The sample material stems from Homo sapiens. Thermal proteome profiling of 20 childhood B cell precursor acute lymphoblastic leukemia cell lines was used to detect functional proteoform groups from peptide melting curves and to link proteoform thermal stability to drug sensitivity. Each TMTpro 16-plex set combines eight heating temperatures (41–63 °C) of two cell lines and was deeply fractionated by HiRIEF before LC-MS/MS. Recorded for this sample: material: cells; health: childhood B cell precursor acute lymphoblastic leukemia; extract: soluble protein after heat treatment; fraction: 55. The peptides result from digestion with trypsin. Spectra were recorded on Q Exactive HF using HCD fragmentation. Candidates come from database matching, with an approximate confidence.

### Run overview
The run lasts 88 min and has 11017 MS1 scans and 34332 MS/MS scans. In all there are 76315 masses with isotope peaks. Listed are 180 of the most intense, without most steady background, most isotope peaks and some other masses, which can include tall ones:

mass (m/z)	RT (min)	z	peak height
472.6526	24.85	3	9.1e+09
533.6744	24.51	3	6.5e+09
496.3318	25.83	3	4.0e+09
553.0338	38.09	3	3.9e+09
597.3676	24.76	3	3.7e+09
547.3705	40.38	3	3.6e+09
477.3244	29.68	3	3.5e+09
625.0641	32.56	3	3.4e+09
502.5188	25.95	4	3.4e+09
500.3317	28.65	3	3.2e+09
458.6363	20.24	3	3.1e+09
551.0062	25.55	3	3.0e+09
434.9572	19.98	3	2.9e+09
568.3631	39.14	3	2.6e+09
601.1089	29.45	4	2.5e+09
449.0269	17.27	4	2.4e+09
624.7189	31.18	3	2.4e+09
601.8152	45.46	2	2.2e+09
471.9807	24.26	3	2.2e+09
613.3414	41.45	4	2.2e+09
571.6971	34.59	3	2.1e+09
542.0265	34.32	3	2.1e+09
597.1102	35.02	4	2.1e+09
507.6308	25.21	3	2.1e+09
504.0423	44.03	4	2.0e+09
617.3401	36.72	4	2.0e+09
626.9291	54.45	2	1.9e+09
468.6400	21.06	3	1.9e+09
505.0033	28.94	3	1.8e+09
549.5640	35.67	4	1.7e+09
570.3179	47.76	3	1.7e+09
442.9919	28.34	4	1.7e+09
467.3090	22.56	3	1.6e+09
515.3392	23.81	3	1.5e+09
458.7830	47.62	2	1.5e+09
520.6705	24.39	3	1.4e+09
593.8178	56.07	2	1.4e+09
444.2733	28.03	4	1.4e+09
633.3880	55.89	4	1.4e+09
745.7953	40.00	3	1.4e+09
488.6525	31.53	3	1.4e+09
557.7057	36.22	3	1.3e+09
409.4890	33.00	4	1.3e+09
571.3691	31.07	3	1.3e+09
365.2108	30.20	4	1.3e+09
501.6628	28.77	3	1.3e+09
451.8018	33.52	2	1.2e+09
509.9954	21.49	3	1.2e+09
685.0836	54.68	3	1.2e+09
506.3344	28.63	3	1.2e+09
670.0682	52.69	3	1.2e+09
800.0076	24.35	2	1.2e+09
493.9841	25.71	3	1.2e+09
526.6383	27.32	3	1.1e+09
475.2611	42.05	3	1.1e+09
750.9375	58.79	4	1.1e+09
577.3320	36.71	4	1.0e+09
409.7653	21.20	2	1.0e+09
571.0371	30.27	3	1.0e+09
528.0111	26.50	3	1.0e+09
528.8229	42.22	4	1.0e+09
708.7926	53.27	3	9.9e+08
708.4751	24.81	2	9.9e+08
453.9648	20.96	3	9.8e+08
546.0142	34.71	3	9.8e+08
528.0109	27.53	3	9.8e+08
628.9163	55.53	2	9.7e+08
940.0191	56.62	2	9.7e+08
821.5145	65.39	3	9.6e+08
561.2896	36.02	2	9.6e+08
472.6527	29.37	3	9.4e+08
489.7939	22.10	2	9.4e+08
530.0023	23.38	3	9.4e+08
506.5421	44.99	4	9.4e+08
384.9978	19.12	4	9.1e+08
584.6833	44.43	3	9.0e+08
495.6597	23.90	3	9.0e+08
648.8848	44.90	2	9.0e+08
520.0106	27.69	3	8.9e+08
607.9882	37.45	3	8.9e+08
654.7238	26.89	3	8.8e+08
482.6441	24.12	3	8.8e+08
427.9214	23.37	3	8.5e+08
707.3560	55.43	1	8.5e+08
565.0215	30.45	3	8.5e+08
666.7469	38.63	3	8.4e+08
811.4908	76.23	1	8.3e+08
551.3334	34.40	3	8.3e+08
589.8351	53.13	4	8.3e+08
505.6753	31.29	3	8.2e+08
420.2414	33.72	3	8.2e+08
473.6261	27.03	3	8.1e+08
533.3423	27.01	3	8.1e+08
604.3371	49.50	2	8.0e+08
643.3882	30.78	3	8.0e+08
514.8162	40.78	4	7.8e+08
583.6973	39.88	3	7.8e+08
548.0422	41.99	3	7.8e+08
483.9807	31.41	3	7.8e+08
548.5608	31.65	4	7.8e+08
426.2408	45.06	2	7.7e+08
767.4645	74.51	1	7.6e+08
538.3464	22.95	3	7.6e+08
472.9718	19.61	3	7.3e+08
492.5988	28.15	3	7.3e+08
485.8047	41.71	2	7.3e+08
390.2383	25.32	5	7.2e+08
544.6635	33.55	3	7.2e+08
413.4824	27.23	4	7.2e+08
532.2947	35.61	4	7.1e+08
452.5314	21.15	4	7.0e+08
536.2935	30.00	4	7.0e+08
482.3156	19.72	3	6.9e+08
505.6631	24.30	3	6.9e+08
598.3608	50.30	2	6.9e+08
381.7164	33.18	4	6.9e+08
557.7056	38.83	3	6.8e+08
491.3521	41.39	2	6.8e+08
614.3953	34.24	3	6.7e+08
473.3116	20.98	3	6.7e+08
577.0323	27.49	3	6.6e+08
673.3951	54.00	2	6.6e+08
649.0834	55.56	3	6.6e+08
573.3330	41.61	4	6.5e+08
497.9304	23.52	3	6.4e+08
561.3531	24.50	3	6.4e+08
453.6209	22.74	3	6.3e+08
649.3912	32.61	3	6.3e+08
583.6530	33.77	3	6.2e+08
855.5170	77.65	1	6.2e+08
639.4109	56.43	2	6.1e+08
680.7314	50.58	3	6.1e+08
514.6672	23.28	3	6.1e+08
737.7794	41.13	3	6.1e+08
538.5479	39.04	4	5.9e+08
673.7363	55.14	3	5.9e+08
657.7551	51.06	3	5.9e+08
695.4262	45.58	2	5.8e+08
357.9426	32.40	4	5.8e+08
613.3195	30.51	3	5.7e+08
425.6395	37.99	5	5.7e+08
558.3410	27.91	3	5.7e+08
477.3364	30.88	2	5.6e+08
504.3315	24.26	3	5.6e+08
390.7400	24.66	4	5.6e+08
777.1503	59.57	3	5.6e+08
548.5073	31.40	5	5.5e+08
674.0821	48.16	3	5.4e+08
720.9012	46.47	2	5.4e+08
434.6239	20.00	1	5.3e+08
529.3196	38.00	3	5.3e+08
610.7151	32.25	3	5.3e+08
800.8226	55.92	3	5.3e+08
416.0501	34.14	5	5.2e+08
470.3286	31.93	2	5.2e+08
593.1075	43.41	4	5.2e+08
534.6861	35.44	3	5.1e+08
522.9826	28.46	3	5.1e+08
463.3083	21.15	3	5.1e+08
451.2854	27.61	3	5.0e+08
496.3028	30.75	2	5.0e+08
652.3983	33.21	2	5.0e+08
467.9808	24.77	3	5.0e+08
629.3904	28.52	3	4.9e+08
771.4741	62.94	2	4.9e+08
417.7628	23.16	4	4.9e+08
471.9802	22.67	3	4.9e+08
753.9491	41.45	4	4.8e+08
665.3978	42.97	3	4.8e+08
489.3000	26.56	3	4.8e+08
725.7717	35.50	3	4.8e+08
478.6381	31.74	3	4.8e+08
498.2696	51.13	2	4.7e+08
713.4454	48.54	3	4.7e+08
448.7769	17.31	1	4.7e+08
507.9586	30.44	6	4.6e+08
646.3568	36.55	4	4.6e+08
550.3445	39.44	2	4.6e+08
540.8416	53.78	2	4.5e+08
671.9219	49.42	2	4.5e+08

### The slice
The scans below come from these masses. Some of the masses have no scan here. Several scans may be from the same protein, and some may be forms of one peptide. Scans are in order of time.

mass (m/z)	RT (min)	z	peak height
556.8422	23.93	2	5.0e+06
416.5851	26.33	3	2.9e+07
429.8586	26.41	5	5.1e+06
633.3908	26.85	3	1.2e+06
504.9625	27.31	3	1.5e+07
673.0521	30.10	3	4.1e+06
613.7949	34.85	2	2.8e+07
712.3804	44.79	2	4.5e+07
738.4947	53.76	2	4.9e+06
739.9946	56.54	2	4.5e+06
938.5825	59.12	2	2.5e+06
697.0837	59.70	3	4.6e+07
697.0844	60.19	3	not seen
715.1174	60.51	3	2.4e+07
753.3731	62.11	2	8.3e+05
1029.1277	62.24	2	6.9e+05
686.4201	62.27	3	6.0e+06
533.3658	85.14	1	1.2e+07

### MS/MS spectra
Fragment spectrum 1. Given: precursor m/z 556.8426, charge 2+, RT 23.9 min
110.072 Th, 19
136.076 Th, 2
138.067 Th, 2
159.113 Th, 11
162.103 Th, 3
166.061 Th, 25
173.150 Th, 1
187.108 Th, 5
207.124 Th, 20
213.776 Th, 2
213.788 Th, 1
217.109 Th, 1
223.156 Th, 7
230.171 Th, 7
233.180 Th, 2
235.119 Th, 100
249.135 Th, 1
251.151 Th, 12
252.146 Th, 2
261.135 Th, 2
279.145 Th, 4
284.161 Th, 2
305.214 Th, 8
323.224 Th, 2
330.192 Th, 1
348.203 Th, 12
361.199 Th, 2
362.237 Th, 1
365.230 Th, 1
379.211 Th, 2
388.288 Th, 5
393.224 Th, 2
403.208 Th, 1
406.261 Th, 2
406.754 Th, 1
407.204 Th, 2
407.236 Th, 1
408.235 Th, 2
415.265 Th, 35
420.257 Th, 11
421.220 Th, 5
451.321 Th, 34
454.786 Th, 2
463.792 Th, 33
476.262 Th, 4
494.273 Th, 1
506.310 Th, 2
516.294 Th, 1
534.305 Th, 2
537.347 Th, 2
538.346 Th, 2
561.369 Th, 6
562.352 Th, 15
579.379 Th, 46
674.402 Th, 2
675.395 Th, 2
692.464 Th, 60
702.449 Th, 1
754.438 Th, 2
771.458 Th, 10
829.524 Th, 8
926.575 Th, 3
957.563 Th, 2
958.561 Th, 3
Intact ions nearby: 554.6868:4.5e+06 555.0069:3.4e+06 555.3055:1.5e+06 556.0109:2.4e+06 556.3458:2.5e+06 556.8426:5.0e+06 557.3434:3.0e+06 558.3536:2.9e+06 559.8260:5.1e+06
Assigned peaks:
- internal-PH, 235.119
- y_3, 692.464
- y_2, 579.379
- y_4++, 415.265
- y_1, 451.321
- y_5++, 463.792
- internal-PH-CO, 207.124
- H immonium, 110.072
- y_2-NH3, 562.352
- internal-PHL, 348.203
- internal-HL, 251.151
- a_2, 159.113
- y_4, 829.524
- tag ion, 305.214
- internal-HL-CO, 223.156
- y_2-H2O, 561.369
- b_4, 421.220
- b_2, 187.108
- internal-PHLQ, 476.262
- y_5, 926.575
- a_5, 506.310
- b_3, 284.161
- a_4, 393.224
- internal-HLQ, 379.211
- b_5, 534.305
- y_4-NH3++, 406.754
- b_4-H2O, 403.208
- b_5-H2O, 516.294
Rank 1: SVPHLQK(tmtpro), 0.95
Source protein: Annexin A2 (ANXA2, P07355) (or a close relative)

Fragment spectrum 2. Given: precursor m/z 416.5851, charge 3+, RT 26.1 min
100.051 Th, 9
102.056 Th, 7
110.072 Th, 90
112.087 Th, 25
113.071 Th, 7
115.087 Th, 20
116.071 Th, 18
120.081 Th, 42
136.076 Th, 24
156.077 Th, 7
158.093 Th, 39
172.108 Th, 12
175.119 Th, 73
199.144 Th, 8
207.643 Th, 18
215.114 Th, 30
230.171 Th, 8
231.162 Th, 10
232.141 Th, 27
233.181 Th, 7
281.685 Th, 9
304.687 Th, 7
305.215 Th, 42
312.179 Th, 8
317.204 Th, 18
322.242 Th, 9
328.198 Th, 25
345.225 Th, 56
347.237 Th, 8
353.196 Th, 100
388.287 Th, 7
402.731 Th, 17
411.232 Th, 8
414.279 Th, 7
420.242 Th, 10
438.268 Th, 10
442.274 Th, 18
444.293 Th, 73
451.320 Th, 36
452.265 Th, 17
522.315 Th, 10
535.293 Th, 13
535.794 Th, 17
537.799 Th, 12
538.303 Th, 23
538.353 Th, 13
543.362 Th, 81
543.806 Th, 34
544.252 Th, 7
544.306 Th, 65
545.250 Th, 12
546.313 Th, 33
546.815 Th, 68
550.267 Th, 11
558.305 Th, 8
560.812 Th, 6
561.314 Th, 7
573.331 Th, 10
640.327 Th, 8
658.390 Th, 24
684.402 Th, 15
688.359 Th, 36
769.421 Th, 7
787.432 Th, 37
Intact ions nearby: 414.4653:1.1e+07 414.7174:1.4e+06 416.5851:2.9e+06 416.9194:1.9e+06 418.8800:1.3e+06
Assigned peaks:
- b_3++, 353.196
- y_5, 543.362
- y_1, 175.119
- y_4, 444.293
- y_3, 345.225
- tag ion, 305.215
- y_1-NH3, 158.093
- y_7, 787.432
- b_3-NH3, 688.359
- y_2-NH3, 215.114
- y_2, 232.141
- R-NH3 immonium, 112.087
- y_3-NH3, 328.198
- y_6, 658.390
- b_5++, 452.265
- b_4++, 402.731
- b_1++, 231.162
- b_2-NH3, 573.331
- internal-VV, 199.144
- y_7-H2O, 769.421
- E immonium, 102.056
Rank 1: (tmtpro)-REDVVLGR, 0.99
Source protein: T-cell leukemia/lymphoma protein 1A (TCL1A, P56279)

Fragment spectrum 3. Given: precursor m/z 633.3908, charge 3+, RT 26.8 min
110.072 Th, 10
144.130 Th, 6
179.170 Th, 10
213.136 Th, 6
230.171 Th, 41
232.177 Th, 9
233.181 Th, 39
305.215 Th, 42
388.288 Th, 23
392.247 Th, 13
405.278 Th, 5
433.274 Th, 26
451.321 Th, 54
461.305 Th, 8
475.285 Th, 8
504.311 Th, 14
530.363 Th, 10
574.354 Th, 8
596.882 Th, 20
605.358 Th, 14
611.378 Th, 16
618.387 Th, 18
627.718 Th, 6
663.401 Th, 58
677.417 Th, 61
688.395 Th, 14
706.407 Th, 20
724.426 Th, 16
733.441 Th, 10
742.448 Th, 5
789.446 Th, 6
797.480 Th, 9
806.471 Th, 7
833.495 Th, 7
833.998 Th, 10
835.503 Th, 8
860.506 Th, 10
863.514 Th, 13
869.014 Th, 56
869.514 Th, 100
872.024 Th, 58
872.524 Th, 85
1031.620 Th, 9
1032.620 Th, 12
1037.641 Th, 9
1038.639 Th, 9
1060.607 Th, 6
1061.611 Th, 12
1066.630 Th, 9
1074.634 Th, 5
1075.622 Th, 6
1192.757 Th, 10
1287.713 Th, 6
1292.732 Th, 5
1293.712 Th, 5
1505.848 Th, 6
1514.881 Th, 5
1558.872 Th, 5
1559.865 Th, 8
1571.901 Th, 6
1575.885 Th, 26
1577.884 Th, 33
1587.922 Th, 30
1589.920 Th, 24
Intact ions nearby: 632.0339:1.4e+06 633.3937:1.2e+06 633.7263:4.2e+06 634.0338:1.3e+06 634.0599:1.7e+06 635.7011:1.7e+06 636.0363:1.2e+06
Assigned peaks:
- y_3, 663.401
- y_1, 451.321
- tag ion, 305.215
- b_1, 433.274
- b_4, 706.407
- y_5++, 596.882
- b_6++, 618.387
- b_8++, 724.426
- b_3, 605.358
- b_2, 504.311
- b_4-H2O, 688.395
- y_5, 1192.757
- p-NH3+++, 627.718
- a_1, 405.278
- internal-PK(tmtpro)PD, 742.448
Rank 1: (tmtpro)-QATTPK(tmtpro)PDK(tmtpro), 0.99
Source protein: Biorientation of chromosomes in cell division protein 1-like 1 (BOD1L1, Q8NFC6)

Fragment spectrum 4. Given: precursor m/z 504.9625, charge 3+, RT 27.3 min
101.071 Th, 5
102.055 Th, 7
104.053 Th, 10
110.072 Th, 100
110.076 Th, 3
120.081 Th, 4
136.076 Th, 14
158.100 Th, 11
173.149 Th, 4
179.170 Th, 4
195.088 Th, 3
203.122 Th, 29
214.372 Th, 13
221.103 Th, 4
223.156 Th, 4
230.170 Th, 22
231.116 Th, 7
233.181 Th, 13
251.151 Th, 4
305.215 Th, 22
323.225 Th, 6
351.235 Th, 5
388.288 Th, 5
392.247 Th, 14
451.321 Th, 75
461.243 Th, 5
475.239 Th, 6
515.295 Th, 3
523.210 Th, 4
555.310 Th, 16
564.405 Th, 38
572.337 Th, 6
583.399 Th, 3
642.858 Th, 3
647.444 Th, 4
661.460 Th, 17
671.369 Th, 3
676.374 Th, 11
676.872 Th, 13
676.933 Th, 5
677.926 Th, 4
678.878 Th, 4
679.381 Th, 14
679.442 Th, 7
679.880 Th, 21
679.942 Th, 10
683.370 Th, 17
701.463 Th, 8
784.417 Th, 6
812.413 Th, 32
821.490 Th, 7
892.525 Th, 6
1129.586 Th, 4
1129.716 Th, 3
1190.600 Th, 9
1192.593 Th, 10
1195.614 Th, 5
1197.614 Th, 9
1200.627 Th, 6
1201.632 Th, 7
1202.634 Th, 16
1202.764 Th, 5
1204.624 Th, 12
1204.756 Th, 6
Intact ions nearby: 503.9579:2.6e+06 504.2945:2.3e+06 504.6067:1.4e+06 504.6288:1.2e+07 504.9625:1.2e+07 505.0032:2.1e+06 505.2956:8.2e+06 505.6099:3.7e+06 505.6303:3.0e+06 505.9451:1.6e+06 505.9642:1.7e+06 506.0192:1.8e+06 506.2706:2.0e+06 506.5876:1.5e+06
Assigned peaks:
- H immonium, 110.072
- y_1, 451.321
- y_2, 564.405
- b_4, 812.413
- tag ion, 305.215
- b_3, 683.370
- b_2, 555.310
- b_1, 392.247
- Y immonium, 136.076
- y_3, 701.463
- E immonium, 102.055
- b_5++, 475.239
- a_4, 784.417
- Q immonium, 101.071
- y_3++, 351.235
- internal-HL, 251.151
- internal-HL-CO, 223.156
Rank 1: (tmtpro)-SYQEHLK(tmtpro), 0.98
Source protein: Guanylate-binding protein 1 (GBP1, P32455)

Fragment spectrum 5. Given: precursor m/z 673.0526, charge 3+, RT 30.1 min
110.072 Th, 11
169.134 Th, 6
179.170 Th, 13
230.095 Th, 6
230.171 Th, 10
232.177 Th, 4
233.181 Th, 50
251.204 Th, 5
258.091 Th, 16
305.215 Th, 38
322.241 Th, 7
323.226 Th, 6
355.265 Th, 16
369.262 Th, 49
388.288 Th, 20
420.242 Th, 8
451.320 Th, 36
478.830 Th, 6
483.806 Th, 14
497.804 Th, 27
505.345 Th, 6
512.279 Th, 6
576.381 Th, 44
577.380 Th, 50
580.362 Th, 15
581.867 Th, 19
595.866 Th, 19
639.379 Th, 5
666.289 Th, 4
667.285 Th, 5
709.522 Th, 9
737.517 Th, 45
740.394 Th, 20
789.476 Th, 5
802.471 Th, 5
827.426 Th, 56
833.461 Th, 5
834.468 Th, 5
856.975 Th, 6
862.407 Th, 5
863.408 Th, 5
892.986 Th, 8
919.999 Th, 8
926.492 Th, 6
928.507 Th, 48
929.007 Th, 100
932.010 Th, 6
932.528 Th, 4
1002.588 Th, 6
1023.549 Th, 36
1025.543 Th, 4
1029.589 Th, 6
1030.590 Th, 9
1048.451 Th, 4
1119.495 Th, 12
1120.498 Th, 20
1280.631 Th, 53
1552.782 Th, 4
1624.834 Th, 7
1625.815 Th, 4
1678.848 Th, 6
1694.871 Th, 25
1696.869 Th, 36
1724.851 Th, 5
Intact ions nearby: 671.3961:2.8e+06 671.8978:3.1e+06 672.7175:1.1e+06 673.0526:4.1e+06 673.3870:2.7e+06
Assigned peaks:
- y_4, 827.426
- y_8, 1280.631
- b_1++, 369.262
- b_1, 737.517
- tag ion, 305.215
- y_6, 1023.549
- y_1, 451.320
- b_3++, 497.804
- y_3, 740.394
- b_5++, 595.866
- y_2, 580.362
- a_1, 709.522
- y_5, 926.492
- y_6++, 512.279
- b_6++, 639.379
Rank 1: (tmtpro)-K(tmtpro)PC(cam)PVSC(cam)EK(tmtpro), 0.99
Source protein: Zinc finger CCCH-type antiviral protein 1-like (ZC3HAV1L, Q96H79)

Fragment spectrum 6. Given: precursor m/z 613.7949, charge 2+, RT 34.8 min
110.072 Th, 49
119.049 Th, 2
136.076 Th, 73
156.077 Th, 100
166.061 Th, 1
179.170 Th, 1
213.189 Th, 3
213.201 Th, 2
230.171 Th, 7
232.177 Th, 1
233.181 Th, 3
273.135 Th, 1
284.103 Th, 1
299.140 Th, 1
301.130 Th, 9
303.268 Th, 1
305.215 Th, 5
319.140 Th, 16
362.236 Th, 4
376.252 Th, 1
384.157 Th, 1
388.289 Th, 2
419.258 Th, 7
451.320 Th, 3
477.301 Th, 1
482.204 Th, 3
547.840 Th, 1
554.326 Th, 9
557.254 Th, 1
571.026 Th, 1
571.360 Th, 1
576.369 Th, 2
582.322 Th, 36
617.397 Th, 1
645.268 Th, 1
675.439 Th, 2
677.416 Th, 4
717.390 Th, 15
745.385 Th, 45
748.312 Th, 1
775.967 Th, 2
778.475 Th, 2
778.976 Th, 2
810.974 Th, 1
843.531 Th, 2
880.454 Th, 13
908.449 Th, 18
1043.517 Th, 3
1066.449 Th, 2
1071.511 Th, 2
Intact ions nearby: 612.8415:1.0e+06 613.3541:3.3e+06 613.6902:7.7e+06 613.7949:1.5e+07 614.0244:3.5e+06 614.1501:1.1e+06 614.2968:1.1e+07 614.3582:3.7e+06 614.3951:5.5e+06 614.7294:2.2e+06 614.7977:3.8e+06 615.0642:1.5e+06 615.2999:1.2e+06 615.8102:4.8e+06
Assigned peaks:
- y_1, 156.077
- Y immonium, 136.076
- H immonium, 110.072
- b_4, 745.385
- b_3, 582.322
- b_5, 908.449
- y_2, 319.140
- a_4, 717.390
- a_5, 880.454
- a_3, 554.326
- y_2-H2O, 301.130
- b_2, 419.258
- tag ion, 305.215
- b_1, 362.236
- a_6, 1043.517
- y_3, 482.204
- b_6, 1071.511
- internal-GYY, 384.157
- y_4, 645.268
Rank 1: (tmtpro)-GGYYYYH, 0.99
Source protein: Ras GTPase-activating-like protein IQGAP1 (IQGAP1, P46940)

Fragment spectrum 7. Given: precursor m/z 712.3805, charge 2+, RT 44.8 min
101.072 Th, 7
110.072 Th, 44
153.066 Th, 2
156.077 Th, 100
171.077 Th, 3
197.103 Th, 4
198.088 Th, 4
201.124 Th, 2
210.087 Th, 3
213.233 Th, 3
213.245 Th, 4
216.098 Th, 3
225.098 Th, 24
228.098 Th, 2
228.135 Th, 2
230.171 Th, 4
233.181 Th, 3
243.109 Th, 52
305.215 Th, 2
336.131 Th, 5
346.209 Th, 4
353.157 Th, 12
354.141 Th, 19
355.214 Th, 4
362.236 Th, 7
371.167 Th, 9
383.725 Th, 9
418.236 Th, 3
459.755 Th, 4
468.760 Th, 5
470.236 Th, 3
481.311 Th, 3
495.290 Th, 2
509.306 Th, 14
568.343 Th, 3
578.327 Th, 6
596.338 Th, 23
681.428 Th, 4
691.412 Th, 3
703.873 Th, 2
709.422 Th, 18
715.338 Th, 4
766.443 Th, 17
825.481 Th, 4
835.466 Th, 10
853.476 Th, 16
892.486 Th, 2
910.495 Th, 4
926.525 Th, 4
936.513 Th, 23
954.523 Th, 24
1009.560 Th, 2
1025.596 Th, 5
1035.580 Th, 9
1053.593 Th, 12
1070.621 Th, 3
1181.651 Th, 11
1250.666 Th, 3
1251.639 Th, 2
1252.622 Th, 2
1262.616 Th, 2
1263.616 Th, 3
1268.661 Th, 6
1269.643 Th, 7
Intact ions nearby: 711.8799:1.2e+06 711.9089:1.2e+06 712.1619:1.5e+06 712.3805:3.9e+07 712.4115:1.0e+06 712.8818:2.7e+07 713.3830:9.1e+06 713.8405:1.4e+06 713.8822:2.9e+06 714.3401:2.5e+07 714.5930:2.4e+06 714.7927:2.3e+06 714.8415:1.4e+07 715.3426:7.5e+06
Assigned peaks:
- y_1, 156.077
- y_2, 243.109
- H immonium, 110.072
- b_7, 954.523
- y_2-H2O, 225.098
- b_3, 596.338
- b_7-H2O, 936.513
- y_3-NH3, 354.141
- b_4, 709.422
- b_5, 766.443
- b_6, 853.476
- b_2, 509.306
- y_3-H2O, 353.157
- b_8, 1053.593
- b_9, 1181.651
- b_6-H2O, 835.466
- b_8-H2O, 1035.580
- y_3, 371.167
- b_1, 362.236
- Q immonium, 101.072
- b_3-H2O, 578.327
- a_8, 1025.596
- a_4, 681.428
- a_7, 926.525
- internal-QS-H2O, 198.088
- y_7, 715.338
- a_6, 825.481
- internal-QS, 216.098
- b_4-H2O, 691.412
- a_3, 568.343
- a_2, 481.311
- b_10-H2O, 1250.666
- y_4, 470.236
- tag ion, 305.215
- internal-VQ, 228.135
- p-NH3++, 703.873
- internal-SL, 201.124
Rank 1: (tmtpro)-GFSLGSTVQSH, 0.99
Source protein: Guanylate-binding protein 1 (GBP1, P32455)

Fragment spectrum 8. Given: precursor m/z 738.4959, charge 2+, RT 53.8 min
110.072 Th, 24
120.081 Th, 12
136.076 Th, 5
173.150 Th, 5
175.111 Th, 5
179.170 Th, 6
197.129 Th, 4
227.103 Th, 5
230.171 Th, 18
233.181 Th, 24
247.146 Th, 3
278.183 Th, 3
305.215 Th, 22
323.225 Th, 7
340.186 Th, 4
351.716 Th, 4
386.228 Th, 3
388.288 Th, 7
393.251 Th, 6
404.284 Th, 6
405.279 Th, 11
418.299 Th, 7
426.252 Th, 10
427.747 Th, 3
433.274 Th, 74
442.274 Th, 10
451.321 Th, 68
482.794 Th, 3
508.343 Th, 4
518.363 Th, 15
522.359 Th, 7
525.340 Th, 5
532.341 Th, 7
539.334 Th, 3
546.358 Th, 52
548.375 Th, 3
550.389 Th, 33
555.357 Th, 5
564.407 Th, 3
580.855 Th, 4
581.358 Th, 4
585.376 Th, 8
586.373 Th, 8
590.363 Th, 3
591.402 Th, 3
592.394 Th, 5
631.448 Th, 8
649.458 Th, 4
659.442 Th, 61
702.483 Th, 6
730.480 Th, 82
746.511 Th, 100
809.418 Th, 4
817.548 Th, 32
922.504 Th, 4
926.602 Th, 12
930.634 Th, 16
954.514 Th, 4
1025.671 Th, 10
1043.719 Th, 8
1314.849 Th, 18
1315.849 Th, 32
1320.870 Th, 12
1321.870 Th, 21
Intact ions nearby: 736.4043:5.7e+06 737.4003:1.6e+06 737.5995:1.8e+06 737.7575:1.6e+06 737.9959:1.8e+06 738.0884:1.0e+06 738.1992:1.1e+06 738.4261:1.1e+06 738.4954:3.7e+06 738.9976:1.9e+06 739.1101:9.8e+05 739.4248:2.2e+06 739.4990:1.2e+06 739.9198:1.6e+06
Assigned peaks:
- y_4, 746.511
- b_4, 730.480
- b_1, 433.274
- y_1, 451.321
- b_3, 659.442
- b_2, 546.358
- y_2, 550.389
- y_5, 817.548
- tag ion, 305.215
- y_6, 930.634
- a_2, 518.363
- b_6, 926.602
- a_1, 405.279
- b_7, 1025.671
- y_7, 1043.719
- a_3, 631.448
- y_7++, 522.359
- a_4, 702.483
- y_3, 649.458
- internal-PV, 197.129
Rank 1: (tmtpro)-QILAPVVK(tmtpro), 0.55; else (tmtpro)-QLLAPVVK(tmtpro), 0.40
Source protein: Ras GTPase-activating-like protein IQGAP1 (IQGAP1, P46940) (or a close relative)

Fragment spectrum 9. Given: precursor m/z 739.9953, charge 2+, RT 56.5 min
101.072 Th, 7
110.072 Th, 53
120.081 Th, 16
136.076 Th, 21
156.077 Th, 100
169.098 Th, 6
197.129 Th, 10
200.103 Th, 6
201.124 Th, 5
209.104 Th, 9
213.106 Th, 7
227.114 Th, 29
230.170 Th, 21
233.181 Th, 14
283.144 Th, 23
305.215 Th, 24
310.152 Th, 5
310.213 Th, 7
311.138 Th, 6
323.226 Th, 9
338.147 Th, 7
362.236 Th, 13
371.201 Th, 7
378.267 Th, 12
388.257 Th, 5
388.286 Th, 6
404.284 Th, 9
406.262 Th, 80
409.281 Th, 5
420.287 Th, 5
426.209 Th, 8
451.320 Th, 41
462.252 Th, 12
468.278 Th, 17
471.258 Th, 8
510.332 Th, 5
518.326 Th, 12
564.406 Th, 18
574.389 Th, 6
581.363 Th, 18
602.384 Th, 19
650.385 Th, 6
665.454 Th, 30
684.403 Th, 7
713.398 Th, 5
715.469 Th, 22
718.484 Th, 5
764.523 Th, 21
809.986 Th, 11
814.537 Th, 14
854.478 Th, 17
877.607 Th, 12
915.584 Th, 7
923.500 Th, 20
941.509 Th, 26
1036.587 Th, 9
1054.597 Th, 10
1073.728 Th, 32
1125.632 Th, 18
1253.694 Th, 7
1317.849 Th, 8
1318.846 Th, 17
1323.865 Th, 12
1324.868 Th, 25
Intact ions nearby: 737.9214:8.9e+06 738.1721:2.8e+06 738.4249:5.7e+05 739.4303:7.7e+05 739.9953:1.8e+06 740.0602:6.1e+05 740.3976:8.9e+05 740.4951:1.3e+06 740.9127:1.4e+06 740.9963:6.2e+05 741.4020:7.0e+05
Assigned peaks:
- b_1, 406.262
- y_1, 451.320
- y_7, 1073.728
- y_3, 665.454
- tag ion, 305.215
- b_4, 715.469
- y_4, 764.523
- b_3, 602.384
- y_2, 564.406
- b_5, 814.537
- a_1, 378.267
- y_5, 877.607
- b_6, 915.584
- internal-PVI, 310.213
- a_3, 574.389
- internal-PVIV, 409.281
- internal-PVIVT, 510.332
Rank 1: (tmtpro)-TPVIVTLK(tmtpro), 0.99
Source protein: Hypoxia up-regulated protein 1 (HYOU1, Q9Y4L1)

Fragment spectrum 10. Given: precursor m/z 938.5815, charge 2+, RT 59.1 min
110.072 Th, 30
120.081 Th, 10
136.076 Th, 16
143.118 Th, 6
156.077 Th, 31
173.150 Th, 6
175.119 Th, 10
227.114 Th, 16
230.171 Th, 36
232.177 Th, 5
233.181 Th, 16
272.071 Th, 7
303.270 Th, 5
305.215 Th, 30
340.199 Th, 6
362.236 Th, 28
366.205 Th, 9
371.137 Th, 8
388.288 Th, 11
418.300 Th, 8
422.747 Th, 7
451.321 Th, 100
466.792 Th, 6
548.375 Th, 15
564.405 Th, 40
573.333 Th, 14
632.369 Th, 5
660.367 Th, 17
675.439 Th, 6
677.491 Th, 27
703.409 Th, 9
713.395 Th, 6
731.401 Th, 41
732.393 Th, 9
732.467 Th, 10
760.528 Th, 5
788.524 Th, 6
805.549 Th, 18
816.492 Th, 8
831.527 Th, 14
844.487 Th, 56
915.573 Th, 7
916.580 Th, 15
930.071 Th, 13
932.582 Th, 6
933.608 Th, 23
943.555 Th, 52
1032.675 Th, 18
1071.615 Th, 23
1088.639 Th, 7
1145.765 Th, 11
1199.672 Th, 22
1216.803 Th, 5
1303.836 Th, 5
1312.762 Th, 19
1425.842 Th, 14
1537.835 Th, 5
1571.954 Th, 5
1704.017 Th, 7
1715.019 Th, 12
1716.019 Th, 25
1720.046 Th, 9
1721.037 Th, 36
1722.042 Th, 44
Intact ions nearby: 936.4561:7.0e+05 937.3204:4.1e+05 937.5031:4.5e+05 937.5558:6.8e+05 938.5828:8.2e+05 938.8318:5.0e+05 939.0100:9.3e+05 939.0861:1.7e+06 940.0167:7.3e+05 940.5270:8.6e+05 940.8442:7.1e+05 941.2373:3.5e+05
Assigned peaks:
- y_1, 451.321
- b_6, 844.487
- b_7, 943.555
- b_5, 731.401
- y_2, 564.405
- tag ion, 305.215
- b_1, 362.236
- y_3, 677.491
- b_8, 1071.615
- y_5, 933.608
- b_9, 1199.672
- b_10, 1312.762
- y_6, 1032.675
- y_4, 805.549
- b_4, 660.367
- y_5-NH3, 916.580
- b_11, 1425.842
- b_3, 573.333
- p-NH3++, 930.071
- y_7, 1145.765
- a_5, 703.409
- a_6, 816.492
- b_5-H2O, 713.395
- y_4-NH3, 788.524
- y_8, 1216.803
- a_4, 632.369
- y_9, 1303.836
Rank 1: (tmtpro)-GPNSALVQQLIK(tmtpro), 0.99
Source protein: Serine/threonine-protein phosphatase 6 regulatory subunit 3 (PPP6R3, Q5H9R7)

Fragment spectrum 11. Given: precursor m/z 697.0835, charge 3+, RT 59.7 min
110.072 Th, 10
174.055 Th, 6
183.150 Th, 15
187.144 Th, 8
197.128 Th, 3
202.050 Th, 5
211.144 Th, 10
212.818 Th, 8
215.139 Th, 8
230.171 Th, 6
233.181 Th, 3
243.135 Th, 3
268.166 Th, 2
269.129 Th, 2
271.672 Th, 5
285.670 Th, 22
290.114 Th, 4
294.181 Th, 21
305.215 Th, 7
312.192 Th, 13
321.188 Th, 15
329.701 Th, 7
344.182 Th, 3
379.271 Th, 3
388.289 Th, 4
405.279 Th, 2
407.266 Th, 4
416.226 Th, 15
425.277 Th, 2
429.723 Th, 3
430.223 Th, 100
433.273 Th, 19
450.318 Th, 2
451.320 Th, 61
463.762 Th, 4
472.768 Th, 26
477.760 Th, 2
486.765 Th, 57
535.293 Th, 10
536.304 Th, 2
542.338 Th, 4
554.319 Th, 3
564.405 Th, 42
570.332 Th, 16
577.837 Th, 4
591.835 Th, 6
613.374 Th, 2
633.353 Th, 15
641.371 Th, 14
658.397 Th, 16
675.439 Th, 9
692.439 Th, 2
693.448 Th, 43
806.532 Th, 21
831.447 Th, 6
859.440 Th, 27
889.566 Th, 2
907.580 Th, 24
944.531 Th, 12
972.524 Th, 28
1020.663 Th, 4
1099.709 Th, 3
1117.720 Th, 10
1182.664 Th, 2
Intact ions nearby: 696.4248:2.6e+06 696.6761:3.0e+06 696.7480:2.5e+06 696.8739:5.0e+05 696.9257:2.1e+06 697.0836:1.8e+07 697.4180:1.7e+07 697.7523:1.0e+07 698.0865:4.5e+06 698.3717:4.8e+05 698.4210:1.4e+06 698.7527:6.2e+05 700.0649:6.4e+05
Assigned peaks:
- b_4++, 430.223
- y_1, 451.320
- b_5++, 486.765
- y_3, 693.448
- y_2, 564.405
- b_5, 972.524
- b_4, 859.440
- y_5, 907.580
- b_2++, 285.670
- y_4, 806.532
- internal-PLT-H2O, 294.181
- b_1, 433.273
- b_2, 570.332
- b_3++, 321.188
- internal-LP-CO, 183.150
- b_8-H2O++, 633.353
- b_3, 641.371
- internal-PLT, 312.192
- a_5, 944.531
- internal-LP, 211.144
- H immonium, 110.072
- y_7, 1117.720
- b_6++, 535.293
- y_3-H2O, 675.439
- internal-LT, 215.139
- internal-LT-CO, 187.144
- tag ion, 305.215
- b_7++, 591.835
- a_4, 831.447
- internal-AW(diox), 290.114
- y_6, 1020.663
- a_2, 542.338
- internal-PLTIE, 554.319
- internal-LT-H2O, 197.128
- internal-TIE, 344.182
- y_7-H2O, 1099.709
- internal-IE, 243.135
- b_5-H2O++, 477.760
- internal-LPLT, 425.277
- b_7, 1182.664
- a_1, 405.279
- y_5-H2O, 889.566
- a_3, 613.374
Rank 1: (tmtpro)-QHAW(diox)LPLTIEIK(tmtpro), 0.90
Source protein: T-cell leukemia/lymphoma protein 1A (TCL1A, P56279)

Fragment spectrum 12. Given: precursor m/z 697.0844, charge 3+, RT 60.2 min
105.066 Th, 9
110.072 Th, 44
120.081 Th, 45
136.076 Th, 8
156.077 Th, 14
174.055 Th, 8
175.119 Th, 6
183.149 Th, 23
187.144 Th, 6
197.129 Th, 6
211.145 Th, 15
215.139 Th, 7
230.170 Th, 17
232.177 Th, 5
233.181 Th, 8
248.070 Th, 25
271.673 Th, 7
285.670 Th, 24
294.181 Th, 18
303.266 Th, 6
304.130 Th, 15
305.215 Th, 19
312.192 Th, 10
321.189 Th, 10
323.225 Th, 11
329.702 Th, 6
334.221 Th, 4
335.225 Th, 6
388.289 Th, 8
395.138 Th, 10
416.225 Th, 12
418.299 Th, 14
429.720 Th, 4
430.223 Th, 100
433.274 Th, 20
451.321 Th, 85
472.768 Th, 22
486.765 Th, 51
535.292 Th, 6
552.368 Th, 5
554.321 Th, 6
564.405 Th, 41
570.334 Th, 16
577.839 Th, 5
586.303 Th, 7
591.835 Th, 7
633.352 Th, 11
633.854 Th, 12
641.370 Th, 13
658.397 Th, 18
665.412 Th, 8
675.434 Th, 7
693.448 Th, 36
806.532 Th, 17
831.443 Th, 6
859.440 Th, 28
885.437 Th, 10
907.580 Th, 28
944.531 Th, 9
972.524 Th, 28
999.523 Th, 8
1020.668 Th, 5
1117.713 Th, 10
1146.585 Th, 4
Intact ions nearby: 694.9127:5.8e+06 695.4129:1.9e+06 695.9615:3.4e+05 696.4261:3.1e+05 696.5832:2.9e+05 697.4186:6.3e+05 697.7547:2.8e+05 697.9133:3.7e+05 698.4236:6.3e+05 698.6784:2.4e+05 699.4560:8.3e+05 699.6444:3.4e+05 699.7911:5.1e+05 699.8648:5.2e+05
The same precursor as scan 11. Shared peaks include that scan's b_7++, y_1, y_2, y_3, y_4, y_5, y_6 and y_7.
Assigned peaks:
- b_4++, 430.223
- y_1, 451.321
- b_5++, 486.765
- H immonium, 110.072
- y_2, 564.405
- y_3, 693.448
- y_5, 907.580
- b_4, 859.440
- b_5, 972.524
- b_2++, 285.670
- internal-LP-CO, 183.149
- b_1, 433.274
- tag ion, 305.215
- internal-PLT-H2O, 294.181
- y_4, 806.532
- b_2, 570.334
- internal-LP, 211.145
- b_3, 641.370
- b_8-H2O++ M+1, 633.854
- b_8-H2O++, 633.352
- internal-PLT, 312.192
- b_3++, 321.189
- y_7, 1117.713
- a_5, 944.531
- y_3-H2O, 675.434
- b_7++, 591.835
- internal-LT, 215.139
- internal-LT-H2O, 197.129
- b_6++, 535.292
- a_4, 831.443
- internal-LT-CO, 187.144
- internal-PLTIE, 554.321
- y_6, 1020.668
Rank 1: (tmtpro)-QHAW(diox)LPLTIEIK(tmtpro), 0.90
Source protein: T-cell leukemia/lymphoma protein 1A (TCL1A, P56279)

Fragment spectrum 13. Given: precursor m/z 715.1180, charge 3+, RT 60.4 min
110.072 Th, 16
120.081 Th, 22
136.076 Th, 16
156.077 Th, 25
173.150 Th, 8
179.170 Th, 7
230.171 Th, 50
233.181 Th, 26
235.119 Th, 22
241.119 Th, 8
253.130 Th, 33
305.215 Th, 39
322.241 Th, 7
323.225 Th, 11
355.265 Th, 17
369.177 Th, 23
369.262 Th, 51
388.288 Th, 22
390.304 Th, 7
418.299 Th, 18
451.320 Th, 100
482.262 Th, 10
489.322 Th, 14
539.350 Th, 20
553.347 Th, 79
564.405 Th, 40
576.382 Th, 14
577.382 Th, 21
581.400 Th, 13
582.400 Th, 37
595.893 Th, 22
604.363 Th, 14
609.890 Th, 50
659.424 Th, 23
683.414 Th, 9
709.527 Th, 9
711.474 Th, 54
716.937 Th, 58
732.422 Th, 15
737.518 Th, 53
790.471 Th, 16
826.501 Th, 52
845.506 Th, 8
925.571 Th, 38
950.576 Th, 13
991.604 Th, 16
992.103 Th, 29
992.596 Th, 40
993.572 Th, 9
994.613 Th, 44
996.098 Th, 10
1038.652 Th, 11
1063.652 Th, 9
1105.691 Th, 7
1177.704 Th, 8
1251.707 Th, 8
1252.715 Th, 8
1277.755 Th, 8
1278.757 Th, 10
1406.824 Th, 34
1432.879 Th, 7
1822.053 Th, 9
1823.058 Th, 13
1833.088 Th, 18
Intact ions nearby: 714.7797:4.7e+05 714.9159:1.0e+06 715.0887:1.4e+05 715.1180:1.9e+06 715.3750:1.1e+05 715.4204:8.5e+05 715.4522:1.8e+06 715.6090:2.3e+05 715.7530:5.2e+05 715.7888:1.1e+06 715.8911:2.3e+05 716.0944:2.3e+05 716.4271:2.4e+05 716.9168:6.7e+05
Assigned peaks:
- y_1, 451.320
- b_4++, 553.347
- b_7++, 716.937
- y_3, 711.474
- b_1, 737.518
- y_4, 826.501
- b_1++, 369.262
- b_5++, 609.890
- y_2, 564.405
- tag ion, 305.215
- y_5, 925.571
- y_9, 1406.824
- internal-PE(me)Q, 369.177
- b_6++, 659.424
- F immonium, 120.081
- b_8++, 790.471
- b_3++, 489.322
- y_6, 1038.652
- internal-PE(me)QI, 482.262
- a_1, 709.527
- internal-PE(me), 241.119
- b_4, 1105.691
- b_7, 1432.879
Rank 1: (tmtpro)-K(tmtpro)PE(me)QIVDFLK(tmtpro), 0.85
Source protein: Serine/threonine-protein phosphatase 6 regulatory subunit 3 (PPP6R3, Q5H9R7)

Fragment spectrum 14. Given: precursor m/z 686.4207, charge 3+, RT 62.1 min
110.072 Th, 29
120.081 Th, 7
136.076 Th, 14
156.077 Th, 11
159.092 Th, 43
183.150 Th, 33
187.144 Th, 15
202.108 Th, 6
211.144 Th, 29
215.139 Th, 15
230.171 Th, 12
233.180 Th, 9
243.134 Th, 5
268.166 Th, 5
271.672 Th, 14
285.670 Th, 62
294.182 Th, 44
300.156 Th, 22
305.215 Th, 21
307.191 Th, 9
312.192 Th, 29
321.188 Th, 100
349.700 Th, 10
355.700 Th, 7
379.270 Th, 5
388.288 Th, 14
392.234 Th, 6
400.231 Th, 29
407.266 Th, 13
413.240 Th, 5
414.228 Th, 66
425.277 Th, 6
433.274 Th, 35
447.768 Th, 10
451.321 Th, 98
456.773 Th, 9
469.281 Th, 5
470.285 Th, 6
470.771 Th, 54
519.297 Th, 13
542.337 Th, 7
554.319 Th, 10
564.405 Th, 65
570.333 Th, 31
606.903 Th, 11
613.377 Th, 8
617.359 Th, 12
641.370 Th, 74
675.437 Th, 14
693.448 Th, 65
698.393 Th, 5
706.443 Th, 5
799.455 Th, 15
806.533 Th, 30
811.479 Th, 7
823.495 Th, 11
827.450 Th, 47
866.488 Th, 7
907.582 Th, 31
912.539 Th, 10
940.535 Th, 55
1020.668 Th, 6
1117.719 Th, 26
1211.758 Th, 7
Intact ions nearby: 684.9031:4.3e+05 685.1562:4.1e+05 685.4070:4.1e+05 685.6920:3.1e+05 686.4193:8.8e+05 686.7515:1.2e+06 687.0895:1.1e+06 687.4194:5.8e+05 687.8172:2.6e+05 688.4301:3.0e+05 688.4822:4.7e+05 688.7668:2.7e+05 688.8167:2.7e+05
Against scan 11, the neutral mass is about 31.99 Da lighter. Shared peaks include scan 11's b_3++, y_1, y_2, y_3, y_4, y_5, y_6 and y_7. Moved by the same mass, divided by the ion's charge: that scan's b_4 to 827.450, b_4++ to 414.228, b_5 to 940.535, b_5++ to 470.771, b_6++ to 519.297.
Assigned peaks:
- b_3++, 321.188
- y_1, 451.321
- b_3, 641.370
- b_4++, 414.228
- y_3, 693.448
- y_2, 564.405
- b_2++, 285.670
- b_5, 940.535
- b_5++, 470.771
- b_4, 827.450
- internal-PLT-H2O, 294.182
- W immonium, 159.092
- b_1, 433.274
- internal-LP-CO, 183.150
- y_5, 907.582
- b_2, 570.333
- y_4, 806.533
- H immonium, 110.072
- internal-PLT, 312.192
- internal-LP, 211.144
- y_7, 1117.719
- tag ion, 305.215
- internal-LT, 215.139
- internal-LT-CO, 187.144
- a_4, 799.455
- y_3-H2O, 675.437
- b_6++, 519.297
- b_8-H2O++, 617.359
- y_8-H2O++, 606.903
- internal-PLTIE, 554.319
- a_5, 912.539
- a_3, 613.377
- a_2, 542.337
- y_6, 1020.668
- internal-LPLT, 425.277
- internal-IE, 243.134
Rank 1: (tmtpro)-QHAWLPLTIEIK(tmtpro), 0.99
Source protein: T-cell leukemia/lymphoma protein 1A (TCL1A, P56279)

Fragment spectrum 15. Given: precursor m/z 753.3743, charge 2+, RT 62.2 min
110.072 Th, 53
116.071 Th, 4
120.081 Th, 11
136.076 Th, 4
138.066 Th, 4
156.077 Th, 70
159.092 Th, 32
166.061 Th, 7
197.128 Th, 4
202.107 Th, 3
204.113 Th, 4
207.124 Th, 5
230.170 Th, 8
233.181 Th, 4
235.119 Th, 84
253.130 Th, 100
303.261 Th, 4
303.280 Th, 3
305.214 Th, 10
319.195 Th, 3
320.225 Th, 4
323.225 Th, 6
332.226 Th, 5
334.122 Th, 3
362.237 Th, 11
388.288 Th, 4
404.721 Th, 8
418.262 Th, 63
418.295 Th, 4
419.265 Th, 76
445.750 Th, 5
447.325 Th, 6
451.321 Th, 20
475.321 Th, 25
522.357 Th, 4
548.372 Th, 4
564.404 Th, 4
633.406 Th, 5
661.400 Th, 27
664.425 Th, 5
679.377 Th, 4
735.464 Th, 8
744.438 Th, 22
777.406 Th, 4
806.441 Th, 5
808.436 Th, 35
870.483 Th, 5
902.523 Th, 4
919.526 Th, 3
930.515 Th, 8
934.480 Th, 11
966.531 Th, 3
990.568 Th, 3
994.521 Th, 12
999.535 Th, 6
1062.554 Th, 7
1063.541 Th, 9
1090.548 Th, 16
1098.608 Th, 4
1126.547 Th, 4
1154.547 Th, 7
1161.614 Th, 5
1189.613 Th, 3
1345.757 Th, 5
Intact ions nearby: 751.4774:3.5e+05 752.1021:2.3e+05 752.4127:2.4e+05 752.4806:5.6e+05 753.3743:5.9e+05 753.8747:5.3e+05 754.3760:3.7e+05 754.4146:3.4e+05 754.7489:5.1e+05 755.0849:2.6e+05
Assigned peaks:
- y_2, 253.130
- y_2-H2O, 235.119
- y_1, 156.077
- H immonium, 110.072
- b_4, 808.436
- W immonium, 159.092
- b_3, 661.400
- b_2, 475.321
- b_4-CH4SO, 744.438
- b_6-CH4SO, 1090.548
- b_5, 994.521
- b_1, 362.237
- tag ion, 305.214
- b_5-CH4SO, 930.515
- b_6, 1154.547
- a_2, 447.325
- a_3, 633.406
- a_6, 1126.547
- y_1-H2O, 138.066
- internal-VP, 197.128
- internal-WM(ox), 334.122
- b_7-CH4SO, 1189.613
Rank 1: (tmtpro)-GIWM(ox)WC(cam)VPH, 0.99
Source protein: Guanylate-binding protein 1 (GBP1, P32455) (or a close relative)

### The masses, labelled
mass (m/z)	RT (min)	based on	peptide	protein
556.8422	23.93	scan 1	SVPHLQK(tmtpro)	ANXA2 (or a close relative)
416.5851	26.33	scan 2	(tmtpro)-REDVVLGR	TCL1A
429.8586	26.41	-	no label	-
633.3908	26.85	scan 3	(tmtpro)-QATTPK(tmtpro)PDK(tmtpro)	BOD1L1
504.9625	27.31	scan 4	(tmtpro)-SYQEHLK(tmtpro)	GBP1
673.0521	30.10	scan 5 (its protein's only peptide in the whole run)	(tmtpro)-K(tmtpro)PC(cam)PVSC(cam)EK(tmtpro)	ZC3HAV1L (rests on one peptide)
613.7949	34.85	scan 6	(tmtpro)-GGYYYYH	IQGAP1
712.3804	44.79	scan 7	(tmtpro)-GFSLGSTVQSH	GBP1
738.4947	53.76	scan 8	(tmtpro)-QILAPVVK(tmtpro) (I or L uncertain)	IQGAP1 (or a close relative)
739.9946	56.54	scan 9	(tmtpro)-TPVIVTLK(tmtpro)	HYOU1
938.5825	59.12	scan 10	(tmtpro)-GPNSALVQQLIK(tmtpro)	PPP6R3
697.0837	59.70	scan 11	(tmtpro)-QHAW(diox)LPLTIEIK(tmtpro)	TCL1A
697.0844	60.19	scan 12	(tmtpro)-QHAW(diox)LPLTIEIK(tmtpro)	TCL1A
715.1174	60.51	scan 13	(tmtpro)-K(tmtpro)PE(me)QIVDFLK(tmtpro)	PPP6R3
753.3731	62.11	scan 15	(tmtpro)-GIWM(ox)WC(cam)VPH	GBP1 (or a close relative)
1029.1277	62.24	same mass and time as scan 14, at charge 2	(tmtpro)-QHAWLPLTIEIK(tmtpro)	TCL1A
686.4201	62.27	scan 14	(tmtpro)-QHAWLPLTIEIK(tmtpro)	TCL1A
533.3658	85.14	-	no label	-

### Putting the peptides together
- Scans 2, 11, 12 and 14: 2 peptides of T-cell leukemia/lymphoma protein 1A (TCL1A, P56279). These scans cover residues 31-42 and 53-60 of its 114 residues.
- Scans 4, 7 and 15: 3 peptides of Guanylate-binding protein 1 (GBP1, P32455). These scans cover residues 64-74, 77-85 and 523-529 of its 592 residues. 1 of the peptides could also come from a close relative.
- Scans 6 and 8: 2 peptides of Ras GTPase-activating-like protein IQGAP1 (IQGAP1, P46940). These scans cover residues 692-698 and 1070-1077 of its 1657 residues. 1 of the peptides could also come from a close relative.
- Scans 10 and 13: 2 peptides of Serine/threonine-protein phosphatase 6 regulatory subunit 3 (PPP6R3, Q5H9R7). These scans cover residues 135-144 and 475-486 of its 873 residues.